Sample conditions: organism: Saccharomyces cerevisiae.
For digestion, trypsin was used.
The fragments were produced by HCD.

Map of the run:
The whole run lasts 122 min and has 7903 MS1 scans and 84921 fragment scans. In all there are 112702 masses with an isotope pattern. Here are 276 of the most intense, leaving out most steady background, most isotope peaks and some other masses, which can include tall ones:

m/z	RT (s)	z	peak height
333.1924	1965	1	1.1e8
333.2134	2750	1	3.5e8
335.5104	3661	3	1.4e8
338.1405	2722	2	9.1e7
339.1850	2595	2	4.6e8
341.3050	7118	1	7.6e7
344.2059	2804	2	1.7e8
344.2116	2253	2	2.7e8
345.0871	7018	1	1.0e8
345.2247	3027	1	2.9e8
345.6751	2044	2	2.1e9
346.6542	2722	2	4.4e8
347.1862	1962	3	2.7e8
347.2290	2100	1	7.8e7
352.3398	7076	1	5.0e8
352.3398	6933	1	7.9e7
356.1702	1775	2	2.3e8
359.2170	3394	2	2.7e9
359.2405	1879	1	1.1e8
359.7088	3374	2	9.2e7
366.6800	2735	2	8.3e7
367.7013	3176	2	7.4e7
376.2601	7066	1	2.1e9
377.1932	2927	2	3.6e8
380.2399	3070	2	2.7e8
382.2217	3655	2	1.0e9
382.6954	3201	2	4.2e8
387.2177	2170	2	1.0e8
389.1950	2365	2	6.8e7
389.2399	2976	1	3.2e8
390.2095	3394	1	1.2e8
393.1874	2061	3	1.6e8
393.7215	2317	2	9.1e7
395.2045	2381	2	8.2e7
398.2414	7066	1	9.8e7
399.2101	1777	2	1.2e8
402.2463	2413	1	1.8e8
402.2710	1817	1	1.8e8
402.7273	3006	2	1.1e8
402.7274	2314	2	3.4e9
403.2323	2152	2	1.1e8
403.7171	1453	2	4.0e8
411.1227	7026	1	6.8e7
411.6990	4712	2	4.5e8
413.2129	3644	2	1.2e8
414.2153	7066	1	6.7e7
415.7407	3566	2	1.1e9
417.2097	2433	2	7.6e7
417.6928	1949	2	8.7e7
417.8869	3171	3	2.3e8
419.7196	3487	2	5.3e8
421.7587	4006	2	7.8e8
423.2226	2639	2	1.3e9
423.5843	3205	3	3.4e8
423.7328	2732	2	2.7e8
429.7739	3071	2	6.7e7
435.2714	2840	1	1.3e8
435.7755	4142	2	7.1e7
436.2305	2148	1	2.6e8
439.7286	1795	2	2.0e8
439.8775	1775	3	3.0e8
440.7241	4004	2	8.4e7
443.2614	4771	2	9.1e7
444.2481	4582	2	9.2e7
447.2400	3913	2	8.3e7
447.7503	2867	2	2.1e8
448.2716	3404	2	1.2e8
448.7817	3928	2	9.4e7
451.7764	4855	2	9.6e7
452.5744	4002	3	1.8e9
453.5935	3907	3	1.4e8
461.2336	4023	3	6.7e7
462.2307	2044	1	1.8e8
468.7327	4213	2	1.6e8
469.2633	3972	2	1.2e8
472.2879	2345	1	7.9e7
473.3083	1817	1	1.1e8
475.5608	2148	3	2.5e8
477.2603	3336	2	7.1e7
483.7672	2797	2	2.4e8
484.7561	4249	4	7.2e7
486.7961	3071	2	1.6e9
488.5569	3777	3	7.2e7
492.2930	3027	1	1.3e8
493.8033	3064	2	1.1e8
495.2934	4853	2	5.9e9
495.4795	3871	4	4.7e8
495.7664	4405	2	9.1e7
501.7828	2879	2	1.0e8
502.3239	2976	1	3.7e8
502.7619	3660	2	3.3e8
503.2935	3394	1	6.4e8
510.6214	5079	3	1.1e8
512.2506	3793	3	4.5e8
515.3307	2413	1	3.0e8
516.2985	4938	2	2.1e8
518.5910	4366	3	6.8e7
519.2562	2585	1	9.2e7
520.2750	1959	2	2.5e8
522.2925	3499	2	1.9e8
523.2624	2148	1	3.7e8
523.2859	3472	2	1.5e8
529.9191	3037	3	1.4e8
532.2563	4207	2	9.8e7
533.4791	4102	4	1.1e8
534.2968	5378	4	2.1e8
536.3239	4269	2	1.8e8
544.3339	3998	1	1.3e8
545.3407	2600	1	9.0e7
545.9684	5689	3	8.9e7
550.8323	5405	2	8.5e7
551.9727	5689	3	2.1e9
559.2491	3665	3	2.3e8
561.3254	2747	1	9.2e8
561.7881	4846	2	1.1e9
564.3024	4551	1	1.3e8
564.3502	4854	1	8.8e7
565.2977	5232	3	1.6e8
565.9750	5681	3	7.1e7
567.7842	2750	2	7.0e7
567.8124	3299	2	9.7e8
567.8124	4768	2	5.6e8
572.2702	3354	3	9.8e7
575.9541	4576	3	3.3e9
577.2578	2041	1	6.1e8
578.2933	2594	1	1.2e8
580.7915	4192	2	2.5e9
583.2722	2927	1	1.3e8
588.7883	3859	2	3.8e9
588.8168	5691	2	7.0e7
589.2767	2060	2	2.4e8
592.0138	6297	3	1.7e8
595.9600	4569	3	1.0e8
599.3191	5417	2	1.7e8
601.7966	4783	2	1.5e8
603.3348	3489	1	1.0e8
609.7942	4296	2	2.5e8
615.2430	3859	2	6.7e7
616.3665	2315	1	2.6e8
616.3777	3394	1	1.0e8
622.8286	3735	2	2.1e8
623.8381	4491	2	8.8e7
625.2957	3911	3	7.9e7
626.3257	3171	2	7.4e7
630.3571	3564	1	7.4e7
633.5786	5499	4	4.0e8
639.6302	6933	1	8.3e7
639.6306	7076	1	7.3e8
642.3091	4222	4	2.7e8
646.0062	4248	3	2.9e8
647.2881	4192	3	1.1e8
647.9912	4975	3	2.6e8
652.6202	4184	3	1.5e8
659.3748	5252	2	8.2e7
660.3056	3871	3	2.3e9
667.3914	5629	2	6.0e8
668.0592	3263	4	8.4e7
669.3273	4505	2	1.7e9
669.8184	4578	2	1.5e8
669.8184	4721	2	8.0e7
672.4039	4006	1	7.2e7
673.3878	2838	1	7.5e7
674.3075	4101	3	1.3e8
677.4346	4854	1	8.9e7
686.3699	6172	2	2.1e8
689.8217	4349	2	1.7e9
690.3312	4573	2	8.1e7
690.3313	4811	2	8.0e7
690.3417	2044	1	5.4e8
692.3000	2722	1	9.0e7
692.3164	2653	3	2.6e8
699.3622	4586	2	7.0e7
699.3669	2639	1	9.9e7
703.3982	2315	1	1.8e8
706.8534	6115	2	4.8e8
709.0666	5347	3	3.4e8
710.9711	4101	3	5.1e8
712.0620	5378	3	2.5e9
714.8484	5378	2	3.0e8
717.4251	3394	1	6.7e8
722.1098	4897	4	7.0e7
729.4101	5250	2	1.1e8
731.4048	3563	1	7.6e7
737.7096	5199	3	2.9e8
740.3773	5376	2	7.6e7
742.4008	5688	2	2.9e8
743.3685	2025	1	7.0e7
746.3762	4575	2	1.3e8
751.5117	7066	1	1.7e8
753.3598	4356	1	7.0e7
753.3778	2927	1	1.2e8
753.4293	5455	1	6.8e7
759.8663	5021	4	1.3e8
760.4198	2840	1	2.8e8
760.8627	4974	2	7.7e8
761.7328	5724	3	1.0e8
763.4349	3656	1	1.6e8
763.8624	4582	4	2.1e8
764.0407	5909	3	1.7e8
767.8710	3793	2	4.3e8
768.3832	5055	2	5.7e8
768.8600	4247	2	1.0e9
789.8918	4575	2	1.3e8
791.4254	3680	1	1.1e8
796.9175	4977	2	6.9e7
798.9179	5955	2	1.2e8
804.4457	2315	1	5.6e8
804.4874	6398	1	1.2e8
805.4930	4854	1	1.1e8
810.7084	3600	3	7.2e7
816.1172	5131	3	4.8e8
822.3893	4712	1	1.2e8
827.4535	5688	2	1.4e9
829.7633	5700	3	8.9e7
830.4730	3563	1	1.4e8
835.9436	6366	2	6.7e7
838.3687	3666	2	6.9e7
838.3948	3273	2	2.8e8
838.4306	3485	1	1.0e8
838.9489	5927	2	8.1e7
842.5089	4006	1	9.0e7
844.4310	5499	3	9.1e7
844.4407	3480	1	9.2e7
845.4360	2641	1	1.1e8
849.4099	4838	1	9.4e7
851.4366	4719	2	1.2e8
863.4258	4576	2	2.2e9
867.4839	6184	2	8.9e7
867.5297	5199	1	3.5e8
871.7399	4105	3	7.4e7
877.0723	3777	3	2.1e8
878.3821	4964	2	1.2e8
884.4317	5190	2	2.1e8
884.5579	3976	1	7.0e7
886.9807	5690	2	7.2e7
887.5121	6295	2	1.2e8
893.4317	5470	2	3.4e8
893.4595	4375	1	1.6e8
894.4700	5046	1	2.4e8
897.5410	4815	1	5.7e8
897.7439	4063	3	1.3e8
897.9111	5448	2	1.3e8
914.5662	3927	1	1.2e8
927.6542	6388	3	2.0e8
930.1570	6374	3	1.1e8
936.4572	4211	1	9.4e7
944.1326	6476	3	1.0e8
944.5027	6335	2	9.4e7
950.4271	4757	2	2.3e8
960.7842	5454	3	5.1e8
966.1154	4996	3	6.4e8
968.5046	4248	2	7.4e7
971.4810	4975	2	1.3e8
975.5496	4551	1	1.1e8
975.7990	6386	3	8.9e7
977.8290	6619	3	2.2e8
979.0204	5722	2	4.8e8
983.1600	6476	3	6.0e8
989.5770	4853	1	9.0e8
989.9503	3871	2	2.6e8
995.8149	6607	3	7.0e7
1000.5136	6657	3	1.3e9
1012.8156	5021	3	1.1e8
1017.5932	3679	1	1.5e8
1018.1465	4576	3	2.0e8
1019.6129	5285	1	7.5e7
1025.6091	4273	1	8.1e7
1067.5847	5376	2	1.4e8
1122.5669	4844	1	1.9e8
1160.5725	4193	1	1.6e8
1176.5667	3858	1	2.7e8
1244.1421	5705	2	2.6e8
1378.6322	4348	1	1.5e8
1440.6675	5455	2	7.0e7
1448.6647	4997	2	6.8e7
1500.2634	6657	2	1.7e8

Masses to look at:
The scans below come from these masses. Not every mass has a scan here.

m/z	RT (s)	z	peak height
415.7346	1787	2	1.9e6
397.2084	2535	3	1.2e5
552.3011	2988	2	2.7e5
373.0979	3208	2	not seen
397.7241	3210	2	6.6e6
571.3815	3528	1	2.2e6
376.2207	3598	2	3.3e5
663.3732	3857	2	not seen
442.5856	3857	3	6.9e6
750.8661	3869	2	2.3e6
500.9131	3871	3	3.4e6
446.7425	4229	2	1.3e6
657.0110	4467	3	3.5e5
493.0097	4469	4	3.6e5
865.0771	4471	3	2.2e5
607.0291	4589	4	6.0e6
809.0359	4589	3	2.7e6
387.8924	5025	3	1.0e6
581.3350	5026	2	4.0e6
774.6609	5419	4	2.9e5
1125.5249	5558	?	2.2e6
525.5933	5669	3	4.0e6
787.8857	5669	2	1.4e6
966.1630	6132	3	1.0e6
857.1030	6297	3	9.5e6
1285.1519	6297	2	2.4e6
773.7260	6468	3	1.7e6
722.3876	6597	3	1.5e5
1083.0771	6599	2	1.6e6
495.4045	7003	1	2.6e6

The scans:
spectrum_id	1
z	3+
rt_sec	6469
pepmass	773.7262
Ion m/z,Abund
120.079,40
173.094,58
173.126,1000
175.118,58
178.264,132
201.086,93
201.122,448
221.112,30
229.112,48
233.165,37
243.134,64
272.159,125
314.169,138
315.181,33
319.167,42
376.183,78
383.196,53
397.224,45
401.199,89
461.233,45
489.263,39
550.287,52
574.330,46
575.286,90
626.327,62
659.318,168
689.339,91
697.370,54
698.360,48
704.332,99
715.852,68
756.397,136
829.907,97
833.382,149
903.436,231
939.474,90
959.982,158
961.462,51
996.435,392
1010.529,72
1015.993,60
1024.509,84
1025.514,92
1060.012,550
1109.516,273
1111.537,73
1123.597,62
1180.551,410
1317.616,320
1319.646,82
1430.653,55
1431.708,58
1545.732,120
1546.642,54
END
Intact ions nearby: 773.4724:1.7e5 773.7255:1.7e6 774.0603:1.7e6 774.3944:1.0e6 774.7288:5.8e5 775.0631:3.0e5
Possible peptides:
- TVAELFLDIHAIYEEQQGSR: firm, 99%
Peak identities:
immonium F: 120.08
a2: 173.13
y1: 175.12
internal-AE: 201.09
b2: 201.12
internal-EL: 243.13
b3: 272.16
internal-AEL: 314.17
y3: 319.17
internal-FLD: 376.18
b4-H2O: 383.20
b4: 401.20
y5: 575.29
y11++: 659.32
y6: 704.33
y12++: 715.85
y14++: 829.91
y7: 833.38
y15++: 903.44
y16++: 959.98
y8: 996.44
y17-NH3++: 1015.99
y17++: 1024.51
y18++: 1060.01
y9: 1109.52
y10: 1180.55
y11: 1317.62
y13: 1545.73

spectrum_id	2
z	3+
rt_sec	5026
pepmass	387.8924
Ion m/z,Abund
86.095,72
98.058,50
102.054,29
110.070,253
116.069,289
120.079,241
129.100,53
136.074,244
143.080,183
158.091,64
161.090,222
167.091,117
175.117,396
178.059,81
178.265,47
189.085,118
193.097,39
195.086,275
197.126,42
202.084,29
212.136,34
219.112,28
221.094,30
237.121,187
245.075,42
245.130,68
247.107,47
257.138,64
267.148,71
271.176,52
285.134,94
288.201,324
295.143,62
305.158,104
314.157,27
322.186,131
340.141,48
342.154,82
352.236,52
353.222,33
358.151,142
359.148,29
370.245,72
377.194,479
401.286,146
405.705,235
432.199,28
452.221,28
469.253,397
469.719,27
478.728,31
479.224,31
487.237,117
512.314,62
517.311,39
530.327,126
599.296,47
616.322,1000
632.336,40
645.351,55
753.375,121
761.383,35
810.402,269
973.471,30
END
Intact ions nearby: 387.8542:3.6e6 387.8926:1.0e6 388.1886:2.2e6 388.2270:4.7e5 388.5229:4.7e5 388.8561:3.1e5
Possible peptides:
- KLQFDEILR: firm, 99%
Peak identities:
immonium L/I: 86.10
immonium E: 102.05
immonium F: 120.08
y1-NH3: 158.09
y1: 175.12
y2-NH3: 271.18
y2: 288.20
b3-H2O: 352.24
b3: 370.25
y3: 401.29
y4-H2O: 512.31
b4: 517.31
y4: 530.33
b5: 632.34
y5: 645.35
b6: 761.38
Further peaks fit a co-eluting peptide: STYGHFFFR (3+), giving b2 189.09, y2 322.19, y3 469.25, y4 616.32, y5 753.38, y6 810.40

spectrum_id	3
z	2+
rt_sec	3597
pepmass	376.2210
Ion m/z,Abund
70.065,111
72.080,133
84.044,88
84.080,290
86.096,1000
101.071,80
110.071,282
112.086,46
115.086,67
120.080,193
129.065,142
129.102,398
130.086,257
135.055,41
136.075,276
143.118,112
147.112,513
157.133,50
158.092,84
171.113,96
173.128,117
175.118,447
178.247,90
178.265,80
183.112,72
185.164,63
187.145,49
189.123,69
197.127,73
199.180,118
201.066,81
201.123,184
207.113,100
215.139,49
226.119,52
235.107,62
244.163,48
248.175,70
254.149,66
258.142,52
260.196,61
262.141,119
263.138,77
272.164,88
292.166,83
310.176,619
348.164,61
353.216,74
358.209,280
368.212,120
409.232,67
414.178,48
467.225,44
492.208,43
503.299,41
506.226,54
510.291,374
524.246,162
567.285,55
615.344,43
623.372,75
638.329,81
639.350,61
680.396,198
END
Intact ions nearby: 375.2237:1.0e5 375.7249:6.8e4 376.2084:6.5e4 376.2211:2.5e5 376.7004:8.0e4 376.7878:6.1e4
Possible peptides:
- AGIYSLK: fair, 80%
- none of these: speculative, 20%
Peak identities:
immonium K-NH3: 84.08
immonium L/I: 86.10
a2: 101.07
b2: 129.07
y1-H2O: 129.10
y1-NH3: 130.09
immonium Y: 136.08
y1: 147.11
y2: 260.20
y4: 510.29
y5: 623.37
y6: 680.40

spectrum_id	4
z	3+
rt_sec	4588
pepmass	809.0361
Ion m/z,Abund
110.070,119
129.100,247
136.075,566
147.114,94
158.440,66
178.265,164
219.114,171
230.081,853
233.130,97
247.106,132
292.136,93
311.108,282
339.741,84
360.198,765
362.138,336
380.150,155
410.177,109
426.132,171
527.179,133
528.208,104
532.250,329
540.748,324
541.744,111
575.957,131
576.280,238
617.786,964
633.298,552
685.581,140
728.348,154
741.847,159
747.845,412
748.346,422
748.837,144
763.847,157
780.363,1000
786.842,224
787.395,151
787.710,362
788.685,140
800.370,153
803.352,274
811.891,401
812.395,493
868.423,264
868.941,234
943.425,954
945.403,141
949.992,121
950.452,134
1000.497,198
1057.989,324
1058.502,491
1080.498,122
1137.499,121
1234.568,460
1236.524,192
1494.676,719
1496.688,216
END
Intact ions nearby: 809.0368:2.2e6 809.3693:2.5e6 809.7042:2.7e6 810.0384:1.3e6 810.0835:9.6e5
Possible peptides:
- YM(+15.99)DTYLKPYPGHYFTGDGAGR: firm, 99%
Peak identities:
immonium H: 110.07
immonium Y: 136.08
b2-CH4SO: 247.11
b2: 311.11
y4: 360.20
b3-CH4SO: 362.14
b3: 426.13
b4: 527.18
y6: 532.25
y10++: 540.75
y12++: 617.79
y7: 633.30
b12++: 741.85
y14++: 747.85
y14++ M+1: 748.35
y8: 780.36
p-CH4SO+++: 787.71
p-NH3+++: 803.35
y15++: 811.89
y15++ M+1: 812.40
y16++: 868.42
y9: 943.43
y18++: 1000.50
y19++: 1057.99
y10: 1080.50
y11: 1137.50
y12: 1234.57
y14: 1494.68

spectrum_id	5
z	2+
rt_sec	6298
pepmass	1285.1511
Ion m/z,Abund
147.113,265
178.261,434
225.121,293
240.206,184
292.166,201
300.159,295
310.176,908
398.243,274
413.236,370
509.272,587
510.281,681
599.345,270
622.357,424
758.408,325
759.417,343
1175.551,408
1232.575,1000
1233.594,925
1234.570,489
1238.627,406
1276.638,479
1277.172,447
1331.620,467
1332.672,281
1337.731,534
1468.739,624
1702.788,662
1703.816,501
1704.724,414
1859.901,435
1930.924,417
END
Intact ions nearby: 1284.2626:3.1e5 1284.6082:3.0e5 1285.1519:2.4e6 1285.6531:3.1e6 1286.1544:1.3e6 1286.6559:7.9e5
Possible peptides:
- ELGLNLAGVSFHVGSGASDFTSLYK: good, 90%
Peak identities:
y1: 147.11
b2-H2O: 225.12
y2-H2O: 292.17
b3: 300.16
y2: 310.18
b4: 413.24
b5-H2O: 509.27
b6-H2O: 622.36
y6: 758.41
y11: 1175.55
y12: 1232.58
p-NH3++: 1276.64
b13: 1337.73
y16: 1702.79

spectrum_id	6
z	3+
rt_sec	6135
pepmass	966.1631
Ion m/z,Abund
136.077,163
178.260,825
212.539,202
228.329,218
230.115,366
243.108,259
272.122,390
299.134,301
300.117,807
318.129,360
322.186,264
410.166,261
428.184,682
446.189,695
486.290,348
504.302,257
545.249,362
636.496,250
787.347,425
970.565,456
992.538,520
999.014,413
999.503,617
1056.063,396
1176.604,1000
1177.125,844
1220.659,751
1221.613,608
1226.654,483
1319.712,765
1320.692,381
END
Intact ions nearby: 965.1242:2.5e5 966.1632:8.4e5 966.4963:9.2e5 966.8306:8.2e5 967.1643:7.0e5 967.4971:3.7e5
Possible peptides:
- (+42.01)-SSTQVGNALSSSTTTLVDLSNSTVTQKK: good, 90%
Peak identities:
internal-GNA: 243.11
b3-H2O: 300.12
b3: 318.13
b4-H2O: 428.18
b4: 446.19
b5: 545.25
b8: 787.35
y9: 992.54
y19++: 999.01
y23++: 1176.60
y11: 1220.66
y12: 1319.71

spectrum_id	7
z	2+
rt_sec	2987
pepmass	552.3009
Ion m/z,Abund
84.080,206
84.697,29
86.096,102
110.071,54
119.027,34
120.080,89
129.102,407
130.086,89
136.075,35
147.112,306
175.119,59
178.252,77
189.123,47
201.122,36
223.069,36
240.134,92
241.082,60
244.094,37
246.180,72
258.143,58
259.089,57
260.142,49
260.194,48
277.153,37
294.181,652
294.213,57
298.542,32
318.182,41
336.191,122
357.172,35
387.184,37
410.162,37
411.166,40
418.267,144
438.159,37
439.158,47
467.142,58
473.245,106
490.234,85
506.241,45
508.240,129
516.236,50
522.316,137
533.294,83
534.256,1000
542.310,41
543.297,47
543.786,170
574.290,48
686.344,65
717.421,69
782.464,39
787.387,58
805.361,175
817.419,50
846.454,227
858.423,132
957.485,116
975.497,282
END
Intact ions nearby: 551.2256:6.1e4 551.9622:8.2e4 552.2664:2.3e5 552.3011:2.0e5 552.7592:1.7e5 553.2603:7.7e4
Possible peptides:
- KEEALDTAVK: firm, 99%
Peak identities:
immonium K-NH3: 84.08
immonium L/I: 86.10
y1-H2O: 129.10
y1-NH3: 130.09
y1: 147.11
b2-H2O: 240.13
y2: 246.18
b2: 258.14
b5-H2O++: 277.15
b3: 387.18
y4: 418.27
y5: 533.29
p-H2O++: 543.30
p-NH3++: 543.79
b6: 686.34
y7: 717.42
b7: 787.39
y8: 846.45
b8: 858.42
b9: 957.49
y9: 975.50

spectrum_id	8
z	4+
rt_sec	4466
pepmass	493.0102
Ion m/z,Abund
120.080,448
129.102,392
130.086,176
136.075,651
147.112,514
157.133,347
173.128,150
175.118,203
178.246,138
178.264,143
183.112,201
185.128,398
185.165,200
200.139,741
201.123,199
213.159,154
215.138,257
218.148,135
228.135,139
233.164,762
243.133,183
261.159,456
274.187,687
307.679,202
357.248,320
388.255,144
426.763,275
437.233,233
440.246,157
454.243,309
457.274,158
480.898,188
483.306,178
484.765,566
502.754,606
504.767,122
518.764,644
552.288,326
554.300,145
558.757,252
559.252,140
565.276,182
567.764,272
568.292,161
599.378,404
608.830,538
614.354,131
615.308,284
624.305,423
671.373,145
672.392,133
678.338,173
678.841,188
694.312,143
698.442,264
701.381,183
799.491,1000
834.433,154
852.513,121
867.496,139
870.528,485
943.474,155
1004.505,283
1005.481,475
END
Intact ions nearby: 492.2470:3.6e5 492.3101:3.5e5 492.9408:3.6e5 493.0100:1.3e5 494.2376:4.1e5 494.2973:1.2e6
Possible peptides:
- YGIVHSLHEVYGPEVAAK: good, 90%
Peak identities:
y1-H2O: 129.10
y1-NH3: 130.09
immonium Y: 136.08
y1: 147.11
y2-H2O: 200.14
y2-NH3: 201.12
y2: 218.15
y6++: 307.68
y4: 388.26
b8++: 454.24
b9++: 518.76
b5-H2O: 552.29
b10++: 568.29
y6: 614.35
y7: 671.37
b12++: 678.34
b12++ M+1: 678.84
y8: 834.43

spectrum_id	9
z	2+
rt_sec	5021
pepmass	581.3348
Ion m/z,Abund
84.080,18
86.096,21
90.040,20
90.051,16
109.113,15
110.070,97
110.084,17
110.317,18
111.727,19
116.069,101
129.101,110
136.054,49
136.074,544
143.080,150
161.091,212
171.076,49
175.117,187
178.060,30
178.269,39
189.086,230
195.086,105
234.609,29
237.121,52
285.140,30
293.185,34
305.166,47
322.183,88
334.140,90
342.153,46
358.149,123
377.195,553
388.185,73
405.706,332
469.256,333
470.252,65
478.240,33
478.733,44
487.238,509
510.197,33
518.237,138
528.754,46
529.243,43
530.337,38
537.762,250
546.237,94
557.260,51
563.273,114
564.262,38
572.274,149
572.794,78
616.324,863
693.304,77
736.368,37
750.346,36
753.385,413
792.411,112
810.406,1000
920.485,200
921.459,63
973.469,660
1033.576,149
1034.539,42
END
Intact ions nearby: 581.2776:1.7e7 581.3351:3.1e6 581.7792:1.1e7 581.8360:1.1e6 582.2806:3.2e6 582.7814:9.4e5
Possible peptides:
- KLQFDEILR: good, 90%
Peak identities:
immonium K-NH3: 84.08
immonium L/I: 86.10
y1: 175.12
y4: 530.34
y6: 792.41
y7: 920.49
y8: 1033.58
Further peaks fit a co-eluting peptide: STYGHFFFR (2+), giving b2 189.09, y3 469.26, y4 616.32, b6 693.30, y5 753.39, y6 810.41, y7 973.47

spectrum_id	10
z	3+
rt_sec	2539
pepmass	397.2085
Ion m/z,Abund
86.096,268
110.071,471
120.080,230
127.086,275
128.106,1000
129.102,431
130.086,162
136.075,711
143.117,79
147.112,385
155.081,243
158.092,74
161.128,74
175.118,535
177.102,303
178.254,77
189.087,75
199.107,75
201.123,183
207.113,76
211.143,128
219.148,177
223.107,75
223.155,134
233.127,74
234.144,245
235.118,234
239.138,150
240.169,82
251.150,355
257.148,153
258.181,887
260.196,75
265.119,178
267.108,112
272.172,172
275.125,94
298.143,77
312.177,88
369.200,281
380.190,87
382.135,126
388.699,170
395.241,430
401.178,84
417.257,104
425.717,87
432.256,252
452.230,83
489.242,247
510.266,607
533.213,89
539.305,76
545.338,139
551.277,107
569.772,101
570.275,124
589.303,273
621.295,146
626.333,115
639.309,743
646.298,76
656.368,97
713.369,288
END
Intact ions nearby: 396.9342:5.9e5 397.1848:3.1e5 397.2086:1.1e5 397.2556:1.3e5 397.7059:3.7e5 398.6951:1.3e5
Possible peptides: none found

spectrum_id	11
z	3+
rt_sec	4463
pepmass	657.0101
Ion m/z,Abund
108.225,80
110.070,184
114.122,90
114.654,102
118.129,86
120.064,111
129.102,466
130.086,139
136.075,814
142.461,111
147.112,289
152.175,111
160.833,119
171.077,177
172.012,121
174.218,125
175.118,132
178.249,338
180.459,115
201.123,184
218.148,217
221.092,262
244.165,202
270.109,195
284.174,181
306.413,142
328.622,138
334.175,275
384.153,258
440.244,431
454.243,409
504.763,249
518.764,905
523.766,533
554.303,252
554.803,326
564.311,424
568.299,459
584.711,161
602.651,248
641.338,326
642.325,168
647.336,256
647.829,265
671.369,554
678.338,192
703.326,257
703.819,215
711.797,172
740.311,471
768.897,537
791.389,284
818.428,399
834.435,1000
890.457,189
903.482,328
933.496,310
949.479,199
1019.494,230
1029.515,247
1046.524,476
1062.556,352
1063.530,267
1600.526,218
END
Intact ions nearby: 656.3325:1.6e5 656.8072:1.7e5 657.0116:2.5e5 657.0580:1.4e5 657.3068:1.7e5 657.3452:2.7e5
The same neutral mass as scan 8, at another charge and at about the same time. Recurring here: that scan's b8++, b9++, b10++, b12++, y1, y2, y7 and y8.
Possible peptides:
- YGIVHSLHEVYGPEVAAK: firm, 99%
Peak identities:
immonium H: 110.07
y1-H2O: 129.10
y1-NH3: 130.09
immonium Y: 136.08
y1: 147.11
y2-NH3: 201.12
y2: 218.15
b2: 221.09
b3: 334.18
b8++: 454.24
b9++: 518.76
b10++: 568.30
y7: 671.37
b12++: 678.34
y14++: 768.90
b14++: 791.39
y15++: 818.43
y8: 834.44
y17++: 903.48
y9: 933.50
y10: 1062.56

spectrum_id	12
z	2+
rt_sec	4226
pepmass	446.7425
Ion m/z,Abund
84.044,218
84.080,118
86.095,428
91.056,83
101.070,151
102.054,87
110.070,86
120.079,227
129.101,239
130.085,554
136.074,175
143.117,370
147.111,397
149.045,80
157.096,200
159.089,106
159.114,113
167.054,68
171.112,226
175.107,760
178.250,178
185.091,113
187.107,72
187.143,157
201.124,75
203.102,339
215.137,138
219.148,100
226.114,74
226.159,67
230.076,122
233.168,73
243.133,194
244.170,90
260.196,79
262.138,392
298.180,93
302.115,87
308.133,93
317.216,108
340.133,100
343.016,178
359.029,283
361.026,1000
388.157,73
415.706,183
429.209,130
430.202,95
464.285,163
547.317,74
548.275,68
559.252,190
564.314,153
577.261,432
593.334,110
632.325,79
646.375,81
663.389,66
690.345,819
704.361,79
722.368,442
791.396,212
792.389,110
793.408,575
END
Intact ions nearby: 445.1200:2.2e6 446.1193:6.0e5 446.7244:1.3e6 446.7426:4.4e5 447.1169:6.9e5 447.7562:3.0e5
Possible peptides:
- VAEEFGIK: firm, 99%
Peak identities:
immonium E-H2O: 84.04
immonium K-NH3: 84.08
immonium L/I: 86.10
immonium E: 102.05
immonium F: 120.08
y1-H2O: 129.10
y1-NH3: 130.09
a2: 143.12
y1: 147.11
b2: 171.11
y2: 260.20
y3: 317.22
y4: 464.29
y6-H2O: 704.36
y6: 722.37
y7: 793.41

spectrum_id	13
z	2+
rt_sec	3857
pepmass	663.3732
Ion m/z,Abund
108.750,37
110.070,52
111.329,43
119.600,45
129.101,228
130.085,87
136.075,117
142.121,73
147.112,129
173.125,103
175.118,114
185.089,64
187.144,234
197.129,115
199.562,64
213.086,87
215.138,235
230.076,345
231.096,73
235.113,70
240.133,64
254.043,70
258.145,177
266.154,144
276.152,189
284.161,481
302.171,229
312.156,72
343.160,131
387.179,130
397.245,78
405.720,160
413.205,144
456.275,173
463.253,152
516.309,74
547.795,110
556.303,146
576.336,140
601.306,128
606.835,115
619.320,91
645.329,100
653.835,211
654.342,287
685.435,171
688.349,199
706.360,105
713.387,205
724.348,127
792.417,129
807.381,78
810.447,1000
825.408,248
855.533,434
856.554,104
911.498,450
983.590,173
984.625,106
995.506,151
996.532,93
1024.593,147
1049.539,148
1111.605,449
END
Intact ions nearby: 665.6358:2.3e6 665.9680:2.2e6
Possible peptides:
- LTSITPHLGSATK: firm, 99%
Peak identities:
immonium H: 110.07
y1-H2O: 129.10
y1-NH3: 130.09
y1: 147.11
a2: 187.14
b2-H2O: 197.13
b2: 215.14
internal-LGS-H2O: 240.13
internal-LGS: 258.15
b3-H2O: 284.16
b3: 302.17
b4-H2O: 397.25
y8++: 405.72
y5: 463.25
b5: 516.31
y11-NH3++: 547.80
y11++: 556.30
y6: 576.34
y12++: 606.84
y7: 713.39
y8: 810.45
y9: 911.50
y10: 1024.59
y11: 1111.61

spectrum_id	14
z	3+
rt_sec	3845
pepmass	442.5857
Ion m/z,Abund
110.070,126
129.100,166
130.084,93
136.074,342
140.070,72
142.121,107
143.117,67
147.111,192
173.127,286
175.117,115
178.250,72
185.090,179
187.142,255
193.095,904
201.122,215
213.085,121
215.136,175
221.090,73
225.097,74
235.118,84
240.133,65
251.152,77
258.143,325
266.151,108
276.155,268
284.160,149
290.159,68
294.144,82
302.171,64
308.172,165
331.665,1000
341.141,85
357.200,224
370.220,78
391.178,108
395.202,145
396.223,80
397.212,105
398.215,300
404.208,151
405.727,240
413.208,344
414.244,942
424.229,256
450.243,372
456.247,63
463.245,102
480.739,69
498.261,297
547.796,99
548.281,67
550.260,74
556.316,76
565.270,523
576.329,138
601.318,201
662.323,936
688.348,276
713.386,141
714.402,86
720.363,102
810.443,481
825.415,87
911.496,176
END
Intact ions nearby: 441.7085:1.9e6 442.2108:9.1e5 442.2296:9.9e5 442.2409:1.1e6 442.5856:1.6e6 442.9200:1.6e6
The same neutral mass as scan 13, in a different charge state and at about the same time. The peaks in common include that scan's y1, y5, y6, y7, y8, y8++, y9 and y11++.
Possible peptides:
- LTSITPHLGSATK: firm, 99%
Peak identities:
immonium H: 110.07
y1-H2O: 129.10
y1-NH3: 130.08
y1: 147.11
a2: 187.14
b2: 215.14
internal-LGS-H2O: 240.13
internal-LGS: 258.14
b3-H2O: 284.16
b3: 302.17
internal-HLG: 308.17
y7++: 357.20
internal-HLGS: 395.20
y8-NH3++: 397.21
y8++: 405.73
y9++: 456.25
y5: 463.25
y11-NH3++: 547.80
y11++: 556.32
y6: 576.33
y7: 713.39
y8: 810.44
y9: 911.50

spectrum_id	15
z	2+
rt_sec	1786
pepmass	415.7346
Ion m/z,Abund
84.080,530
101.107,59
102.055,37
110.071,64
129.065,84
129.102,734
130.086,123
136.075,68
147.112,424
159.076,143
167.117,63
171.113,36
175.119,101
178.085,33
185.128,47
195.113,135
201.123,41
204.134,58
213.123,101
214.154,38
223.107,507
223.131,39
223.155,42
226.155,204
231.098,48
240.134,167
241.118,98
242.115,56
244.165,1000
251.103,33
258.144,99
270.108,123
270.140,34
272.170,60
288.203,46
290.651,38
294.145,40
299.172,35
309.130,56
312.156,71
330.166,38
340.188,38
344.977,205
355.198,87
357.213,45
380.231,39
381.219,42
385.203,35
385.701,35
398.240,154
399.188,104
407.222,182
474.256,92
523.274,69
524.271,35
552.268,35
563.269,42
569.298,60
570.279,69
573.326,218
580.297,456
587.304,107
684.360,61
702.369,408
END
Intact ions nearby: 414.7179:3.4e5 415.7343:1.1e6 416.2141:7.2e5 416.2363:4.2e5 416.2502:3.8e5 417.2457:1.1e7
Possible peptides:
- KEVTEPK: firm, 99%
Peak identities:
immonium K-NH3: 84.08
a1: 101.11
immonium E: 102.06
y1-H2O: 129.10
y1-NH3: 130.09
y1: 147.11
y2-H2O: 226.16
b2-H2O: 240.13
b2-NH3: 241.12
y2: 244.17
b2: 258.14
internal-EVT-H2O: 312.16
internal-EVT: 330.17
b3-NH3: 340.19
y3-H2O: 355.20
b3: 357.21
p-NH3++: 407.22
y4: 474.26
b5-H2O: 569.30
b5-NH3: 570.28
y5: 573.33
b5: 587.30
b6: 684.36
y6: 702.37

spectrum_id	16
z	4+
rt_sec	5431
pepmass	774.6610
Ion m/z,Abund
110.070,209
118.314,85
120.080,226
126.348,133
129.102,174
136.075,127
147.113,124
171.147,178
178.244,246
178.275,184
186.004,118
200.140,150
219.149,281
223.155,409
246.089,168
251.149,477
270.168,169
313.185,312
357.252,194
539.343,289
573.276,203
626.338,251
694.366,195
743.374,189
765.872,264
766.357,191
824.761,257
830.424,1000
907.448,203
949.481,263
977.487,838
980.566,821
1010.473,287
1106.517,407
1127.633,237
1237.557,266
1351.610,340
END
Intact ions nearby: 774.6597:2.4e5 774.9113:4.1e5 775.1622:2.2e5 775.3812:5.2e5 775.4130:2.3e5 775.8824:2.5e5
Possible peptides:
- HIFLDVRPSHHYEISHFPEAVNIPIK: tentative, 60%
- none of these: tentative, 40%
Peak identities:
immonium H: 110.07
immonium F: 120.08
y1-H2O: 129.10
immonium Y: 136.08
y1: 147.11
a2: 223.16
b2: 251.15
y3: 357.25
b5: 626.34
b12-NH3++: 743.37
b15-H2O++: 907.45
y9: 980.57
y10: 1127.63

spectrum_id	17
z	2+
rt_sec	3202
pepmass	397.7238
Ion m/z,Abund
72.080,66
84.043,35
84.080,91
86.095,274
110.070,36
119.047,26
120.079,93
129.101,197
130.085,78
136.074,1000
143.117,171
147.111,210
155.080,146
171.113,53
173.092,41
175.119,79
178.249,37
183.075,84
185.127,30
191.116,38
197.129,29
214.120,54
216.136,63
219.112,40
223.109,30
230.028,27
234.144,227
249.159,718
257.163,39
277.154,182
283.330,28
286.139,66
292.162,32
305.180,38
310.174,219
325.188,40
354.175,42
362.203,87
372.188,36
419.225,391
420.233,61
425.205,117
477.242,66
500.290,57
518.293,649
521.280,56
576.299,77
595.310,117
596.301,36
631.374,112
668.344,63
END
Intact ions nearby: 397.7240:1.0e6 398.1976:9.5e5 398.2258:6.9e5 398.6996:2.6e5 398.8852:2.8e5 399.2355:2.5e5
Possible peptides:
- YLVGGASK: firm, 99%
Peak identities:
immonium V: 72.08
immonium K-NH3: 84.08
immonium L/I: 86.10
y1-H2O: 129.10
y1-NH3: 130.09
immonium Y: 136.07
y1: 147.11
y4-NH3++: 173.09
internal-VGG: 214.12
y2-H2O: 216.14
y2: 234.14
a2: 249.16
b2: 277.15
y3: 305.18
y4: 362.20
y5: 419.23
y6: 518.29
y7: 631.37

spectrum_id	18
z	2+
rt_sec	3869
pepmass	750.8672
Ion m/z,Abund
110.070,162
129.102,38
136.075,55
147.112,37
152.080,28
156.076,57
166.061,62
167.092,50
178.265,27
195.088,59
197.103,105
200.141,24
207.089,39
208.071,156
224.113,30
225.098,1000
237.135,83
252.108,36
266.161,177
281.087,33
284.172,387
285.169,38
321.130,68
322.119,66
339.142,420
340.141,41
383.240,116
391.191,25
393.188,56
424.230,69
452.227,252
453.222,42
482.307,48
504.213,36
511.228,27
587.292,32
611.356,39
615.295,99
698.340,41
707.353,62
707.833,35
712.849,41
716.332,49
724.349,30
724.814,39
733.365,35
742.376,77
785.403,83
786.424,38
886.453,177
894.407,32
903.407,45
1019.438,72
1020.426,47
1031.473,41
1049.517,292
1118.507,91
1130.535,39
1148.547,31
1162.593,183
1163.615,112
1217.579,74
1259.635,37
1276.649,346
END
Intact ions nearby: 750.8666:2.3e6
Possible peptides:
- SHNLYTC[+71.0371]EVVHK: good, 90%
Peak identities:
immonium H: 110.07
y1-H2O: 129.10
immonium Y: 136.08
y1: 147.11
a2: 197.10
b2-H2O: 207.09
internal-HN-CO: 224.11
b2: 225.10
internal-VH: 237.14
internal-HN: 252.11
y2-H2O: 266.16
y2: 284.17
b3-H2O: 321.13
b3-NH3: 322.12
b3: 339.14
y3: 383.24
a4: 424.23
b4: 452.23
y4: 482.31
internal-TC[+71.0371]EV: 504.21
a5: 587.29
y5: 611.36
b5: 615.30
y11-H2O++: 698.34
y11++: 707.35
b6: 716.33
y6: 785.40
y7: 886.45
b8: 1019.44
y8: 1049.52
b9: 1118.51
y9: 1162.59
b10: 1217.58
y10: 1276.65

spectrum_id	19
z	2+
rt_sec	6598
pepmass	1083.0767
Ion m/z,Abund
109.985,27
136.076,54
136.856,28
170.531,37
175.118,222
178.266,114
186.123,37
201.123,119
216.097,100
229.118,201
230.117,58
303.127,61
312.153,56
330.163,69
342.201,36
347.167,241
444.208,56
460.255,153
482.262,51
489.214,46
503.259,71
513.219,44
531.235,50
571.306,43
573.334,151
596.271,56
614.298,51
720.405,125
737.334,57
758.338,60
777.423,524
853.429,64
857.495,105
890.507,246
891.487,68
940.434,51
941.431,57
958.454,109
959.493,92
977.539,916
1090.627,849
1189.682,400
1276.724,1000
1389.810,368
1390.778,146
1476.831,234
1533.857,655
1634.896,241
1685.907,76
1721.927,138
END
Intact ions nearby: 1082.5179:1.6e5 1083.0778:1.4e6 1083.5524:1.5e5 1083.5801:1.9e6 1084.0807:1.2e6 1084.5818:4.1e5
Possible peptides:
- VETNSTGSLSVISLGFLLGDR: firm, 99%
Peak identities:
y1: 175.12
a2: 201.12
internal-TN: 216.10
b2: 229.12
internal-TNS: 303.13
b3-H2O: 312.15
b3: 330.16
y3: 347.17
b4: 444.21
y4: 460.26
b5: 531.24
y5: 573.33
y6: 720.41
b8-H2O: 758.34
y7: 777.42
y8: 890.51
b10-H2O: 958.45
y9: 977.54
y10: 1090.63
y11: 1189.68
y12: 1276.72
y13: 1389.81
y14: 1476.83
y15: 1533.86
y16: 1634.90
y17: 1721.93

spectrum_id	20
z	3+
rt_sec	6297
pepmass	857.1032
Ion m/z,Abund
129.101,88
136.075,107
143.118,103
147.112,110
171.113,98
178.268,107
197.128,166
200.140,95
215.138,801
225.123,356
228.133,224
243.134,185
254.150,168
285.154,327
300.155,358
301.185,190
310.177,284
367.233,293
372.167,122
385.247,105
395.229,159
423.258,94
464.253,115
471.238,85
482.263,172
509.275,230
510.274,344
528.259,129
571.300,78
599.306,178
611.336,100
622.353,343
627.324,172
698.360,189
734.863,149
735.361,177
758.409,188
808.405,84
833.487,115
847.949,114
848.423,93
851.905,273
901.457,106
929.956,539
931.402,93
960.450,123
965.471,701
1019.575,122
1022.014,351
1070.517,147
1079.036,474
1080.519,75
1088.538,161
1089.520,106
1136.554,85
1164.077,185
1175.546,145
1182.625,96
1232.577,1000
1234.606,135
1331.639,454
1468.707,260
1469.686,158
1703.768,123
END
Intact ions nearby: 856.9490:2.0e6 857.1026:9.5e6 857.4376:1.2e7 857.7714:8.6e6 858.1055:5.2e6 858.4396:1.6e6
The same neutral mass as scan 5, at another charge and at about the same time. Shared peaks include scan 5's b3, y1, y2, y6, y11 and y12.
Possible peptides:
- ELGLNLAGVSFHVGSGASDFTSLYK: firm, 99%
Peak identities:
y1-H2O: 129.10
immonium Y: 136.08
internal-LG-CO: 143.12
y1: 147.11
internal-LG: 171.11
internal-LN-CO: 200.14
a2: 215.14
b2-H2O: 225.12
internal-LN: 228.13
b2: 243.13
internal-GLN: 285.15
b3: 300.16
y2: 310.18
internal-SFH: 372.17
b4-H2O: 395.23
y3: 423.26
internal-VSFH: 471.24
b5-H2O: 509.28
y5: 611.34
b6-H2O: 622.35
y14++: 734.86
y14++ M+1: 735.36
y6: 758.41
y15++: 808.41
y16++: 851.91
y17++: 901.46
y18++: 929.96
y8: 960.45
y19++: 965.47
y20++: 1022.01
y10-H2O: 1070.52
y21++: 1079.04
y10: 1088.54
y23++: 1164.08
y11: 1175.55
y12: 1232.58
y13: 1331.64
y14: 1468.71

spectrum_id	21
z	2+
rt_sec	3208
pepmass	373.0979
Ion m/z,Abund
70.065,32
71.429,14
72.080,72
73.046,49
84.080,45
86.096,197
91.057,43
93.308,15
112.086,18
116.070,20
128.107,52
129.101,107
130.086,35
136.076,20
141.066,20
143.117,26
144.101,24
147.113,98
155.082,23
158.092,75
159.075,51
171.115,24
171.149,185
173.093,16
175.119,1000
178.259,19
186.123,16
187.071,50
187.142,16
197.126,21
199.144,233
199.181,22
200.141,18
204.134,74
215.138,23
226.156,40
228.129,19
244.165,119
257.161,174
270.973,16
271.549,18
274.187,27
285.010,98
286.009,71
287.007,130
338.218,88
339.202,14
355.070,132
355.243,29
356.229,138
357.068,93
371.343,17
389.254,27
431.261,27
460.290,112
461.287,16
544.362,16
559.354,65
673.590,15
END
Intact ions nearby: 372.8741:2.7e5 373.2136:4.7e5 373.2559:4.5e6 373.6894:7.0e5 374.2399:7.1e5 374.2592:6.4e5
Possible peptides: not identified

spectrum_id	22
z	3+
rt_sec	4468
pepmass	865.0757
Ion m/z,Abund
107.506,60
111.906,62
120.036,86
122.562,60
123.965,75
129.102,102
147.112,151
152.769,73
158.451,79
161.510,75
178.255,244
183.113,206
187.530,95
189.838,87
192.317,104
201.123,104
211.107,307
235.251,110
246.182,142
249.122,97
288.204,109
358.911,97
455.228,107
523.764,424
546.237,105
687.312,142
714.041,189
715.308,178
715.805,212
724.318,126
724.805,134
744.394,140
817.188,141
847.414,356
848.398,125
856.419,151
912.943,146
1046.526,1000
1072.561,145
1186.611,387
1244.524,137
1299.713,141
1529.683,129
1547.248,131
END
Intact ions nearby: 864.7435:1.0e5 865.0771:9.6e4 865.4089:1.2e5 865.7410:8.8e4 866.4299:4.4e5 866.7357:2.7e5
Possible peptides: no reliable match

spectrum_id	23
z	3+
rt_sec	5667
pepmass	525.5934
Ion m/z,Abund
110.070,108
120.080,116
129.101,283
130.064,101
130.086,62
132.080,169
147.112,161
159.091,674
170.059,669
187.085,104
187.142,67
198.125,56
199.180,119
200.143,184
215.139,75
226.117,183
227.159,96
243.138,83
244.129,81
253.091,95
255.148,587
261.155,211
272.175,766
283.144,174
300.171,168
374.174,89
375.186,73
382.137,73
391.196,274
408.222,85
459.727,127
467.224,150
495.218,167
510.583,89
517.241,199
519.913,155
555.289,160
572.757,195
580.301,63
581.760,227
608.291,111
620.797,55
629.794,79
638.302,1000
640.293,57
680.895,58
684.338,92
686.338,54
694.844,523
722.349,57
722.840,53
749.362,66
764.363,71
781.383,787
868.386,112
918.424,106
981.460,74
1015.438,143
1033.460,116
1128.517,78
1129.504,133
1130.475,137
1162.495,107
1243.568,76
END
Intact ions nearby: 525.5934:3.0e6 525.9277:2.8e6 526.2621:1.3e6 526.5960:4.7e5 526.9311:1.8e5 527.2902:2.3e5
Possible peptides:
- WLLEDHPEFFNK: firm, 99%
Peak identities:
immonium H: 110.07
immonium F: 120.08
y1-H2O: 129.10
y1-NH3: 130.09
y1: 147.11
immonium W: 159.09
y2-NH3: 244.13
internal-DH: 253.09
y2: 261.16
a2: 272.18
b2: 300.17
internal-EDH: 382.14
y6++: 391.20
y3: 408.22
y7++: 459.73
internal-LEDH: 495.22
y8++: 517.24
p-NH3+++: 519.91
y4: 555.29
y9-H2O++: 572.76
y9++: 581.76
y10-NH3++: 629.79
y10++: 638.30
y5: 684.34
y11-NH3++: 686.34
y11++: 694.84
y6-NH3: 764.36
y6: 781.38
y8: 1033.46
y9: 1162.50

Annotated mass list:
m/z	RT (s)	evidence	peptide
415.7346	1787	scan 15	KEVTEPK
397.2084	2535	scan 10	unknown
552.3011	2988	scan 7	KEEALDTAVK
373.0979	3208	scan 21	unknown
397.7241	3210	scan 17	YLVGGASK
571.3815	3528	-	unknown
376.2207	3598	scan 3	AGIYSLK (uncertain)
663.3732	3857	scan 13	LTSITPHLGSATK
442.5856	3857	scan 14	LTSITPHLGSATK
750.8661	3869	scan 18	SHNLYTC[+71.0371]EVVHK
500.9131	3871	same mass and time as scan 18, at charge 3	SHNLYTC[+71.0371]EVVHK
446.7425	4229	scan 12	VAEEFGIK
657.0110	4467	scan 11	YGIVHSLHEVYGPEVAAK
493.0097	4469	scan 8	YGIVHSLHEVYGPEVAAK
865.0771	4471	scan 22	unknown
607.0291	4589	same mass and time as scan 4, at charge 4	YM(+15.99)DTYLKPYPGHYFTGDGAGR
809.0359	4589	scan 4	YM(+15.99)DTYLKPYPGHYFTGDGAGR
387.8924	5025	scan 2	KLQFDEILR
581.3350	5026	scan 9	KLQFDEILR
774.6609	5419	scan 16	HIFLDVRPSHHYEISHFPEAVNIPIK (uncertain)
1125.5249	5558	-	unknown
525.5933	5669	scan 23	WLLEDHPEFFNK
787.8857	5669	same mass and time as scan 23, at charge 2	WLLEDHPEFFNK
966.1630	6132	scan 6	(+42.01)-SSTQVGNALSSSTTTLVDLSNSTVTQKK
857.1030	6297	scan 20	ELGLNLAGVSFHVGSGASDFTSLYK
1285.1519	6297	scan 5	ELGLNLAGVSFHVGSGASDFTSLYK
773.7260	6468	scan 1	TVAELFLDIHAIYEEQQGSR
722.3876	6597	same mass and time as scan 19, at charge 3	VETNSTGSLSVISLGFLLGDR
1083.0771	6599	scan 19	VETNSTGSLSVISLGFLLGDR
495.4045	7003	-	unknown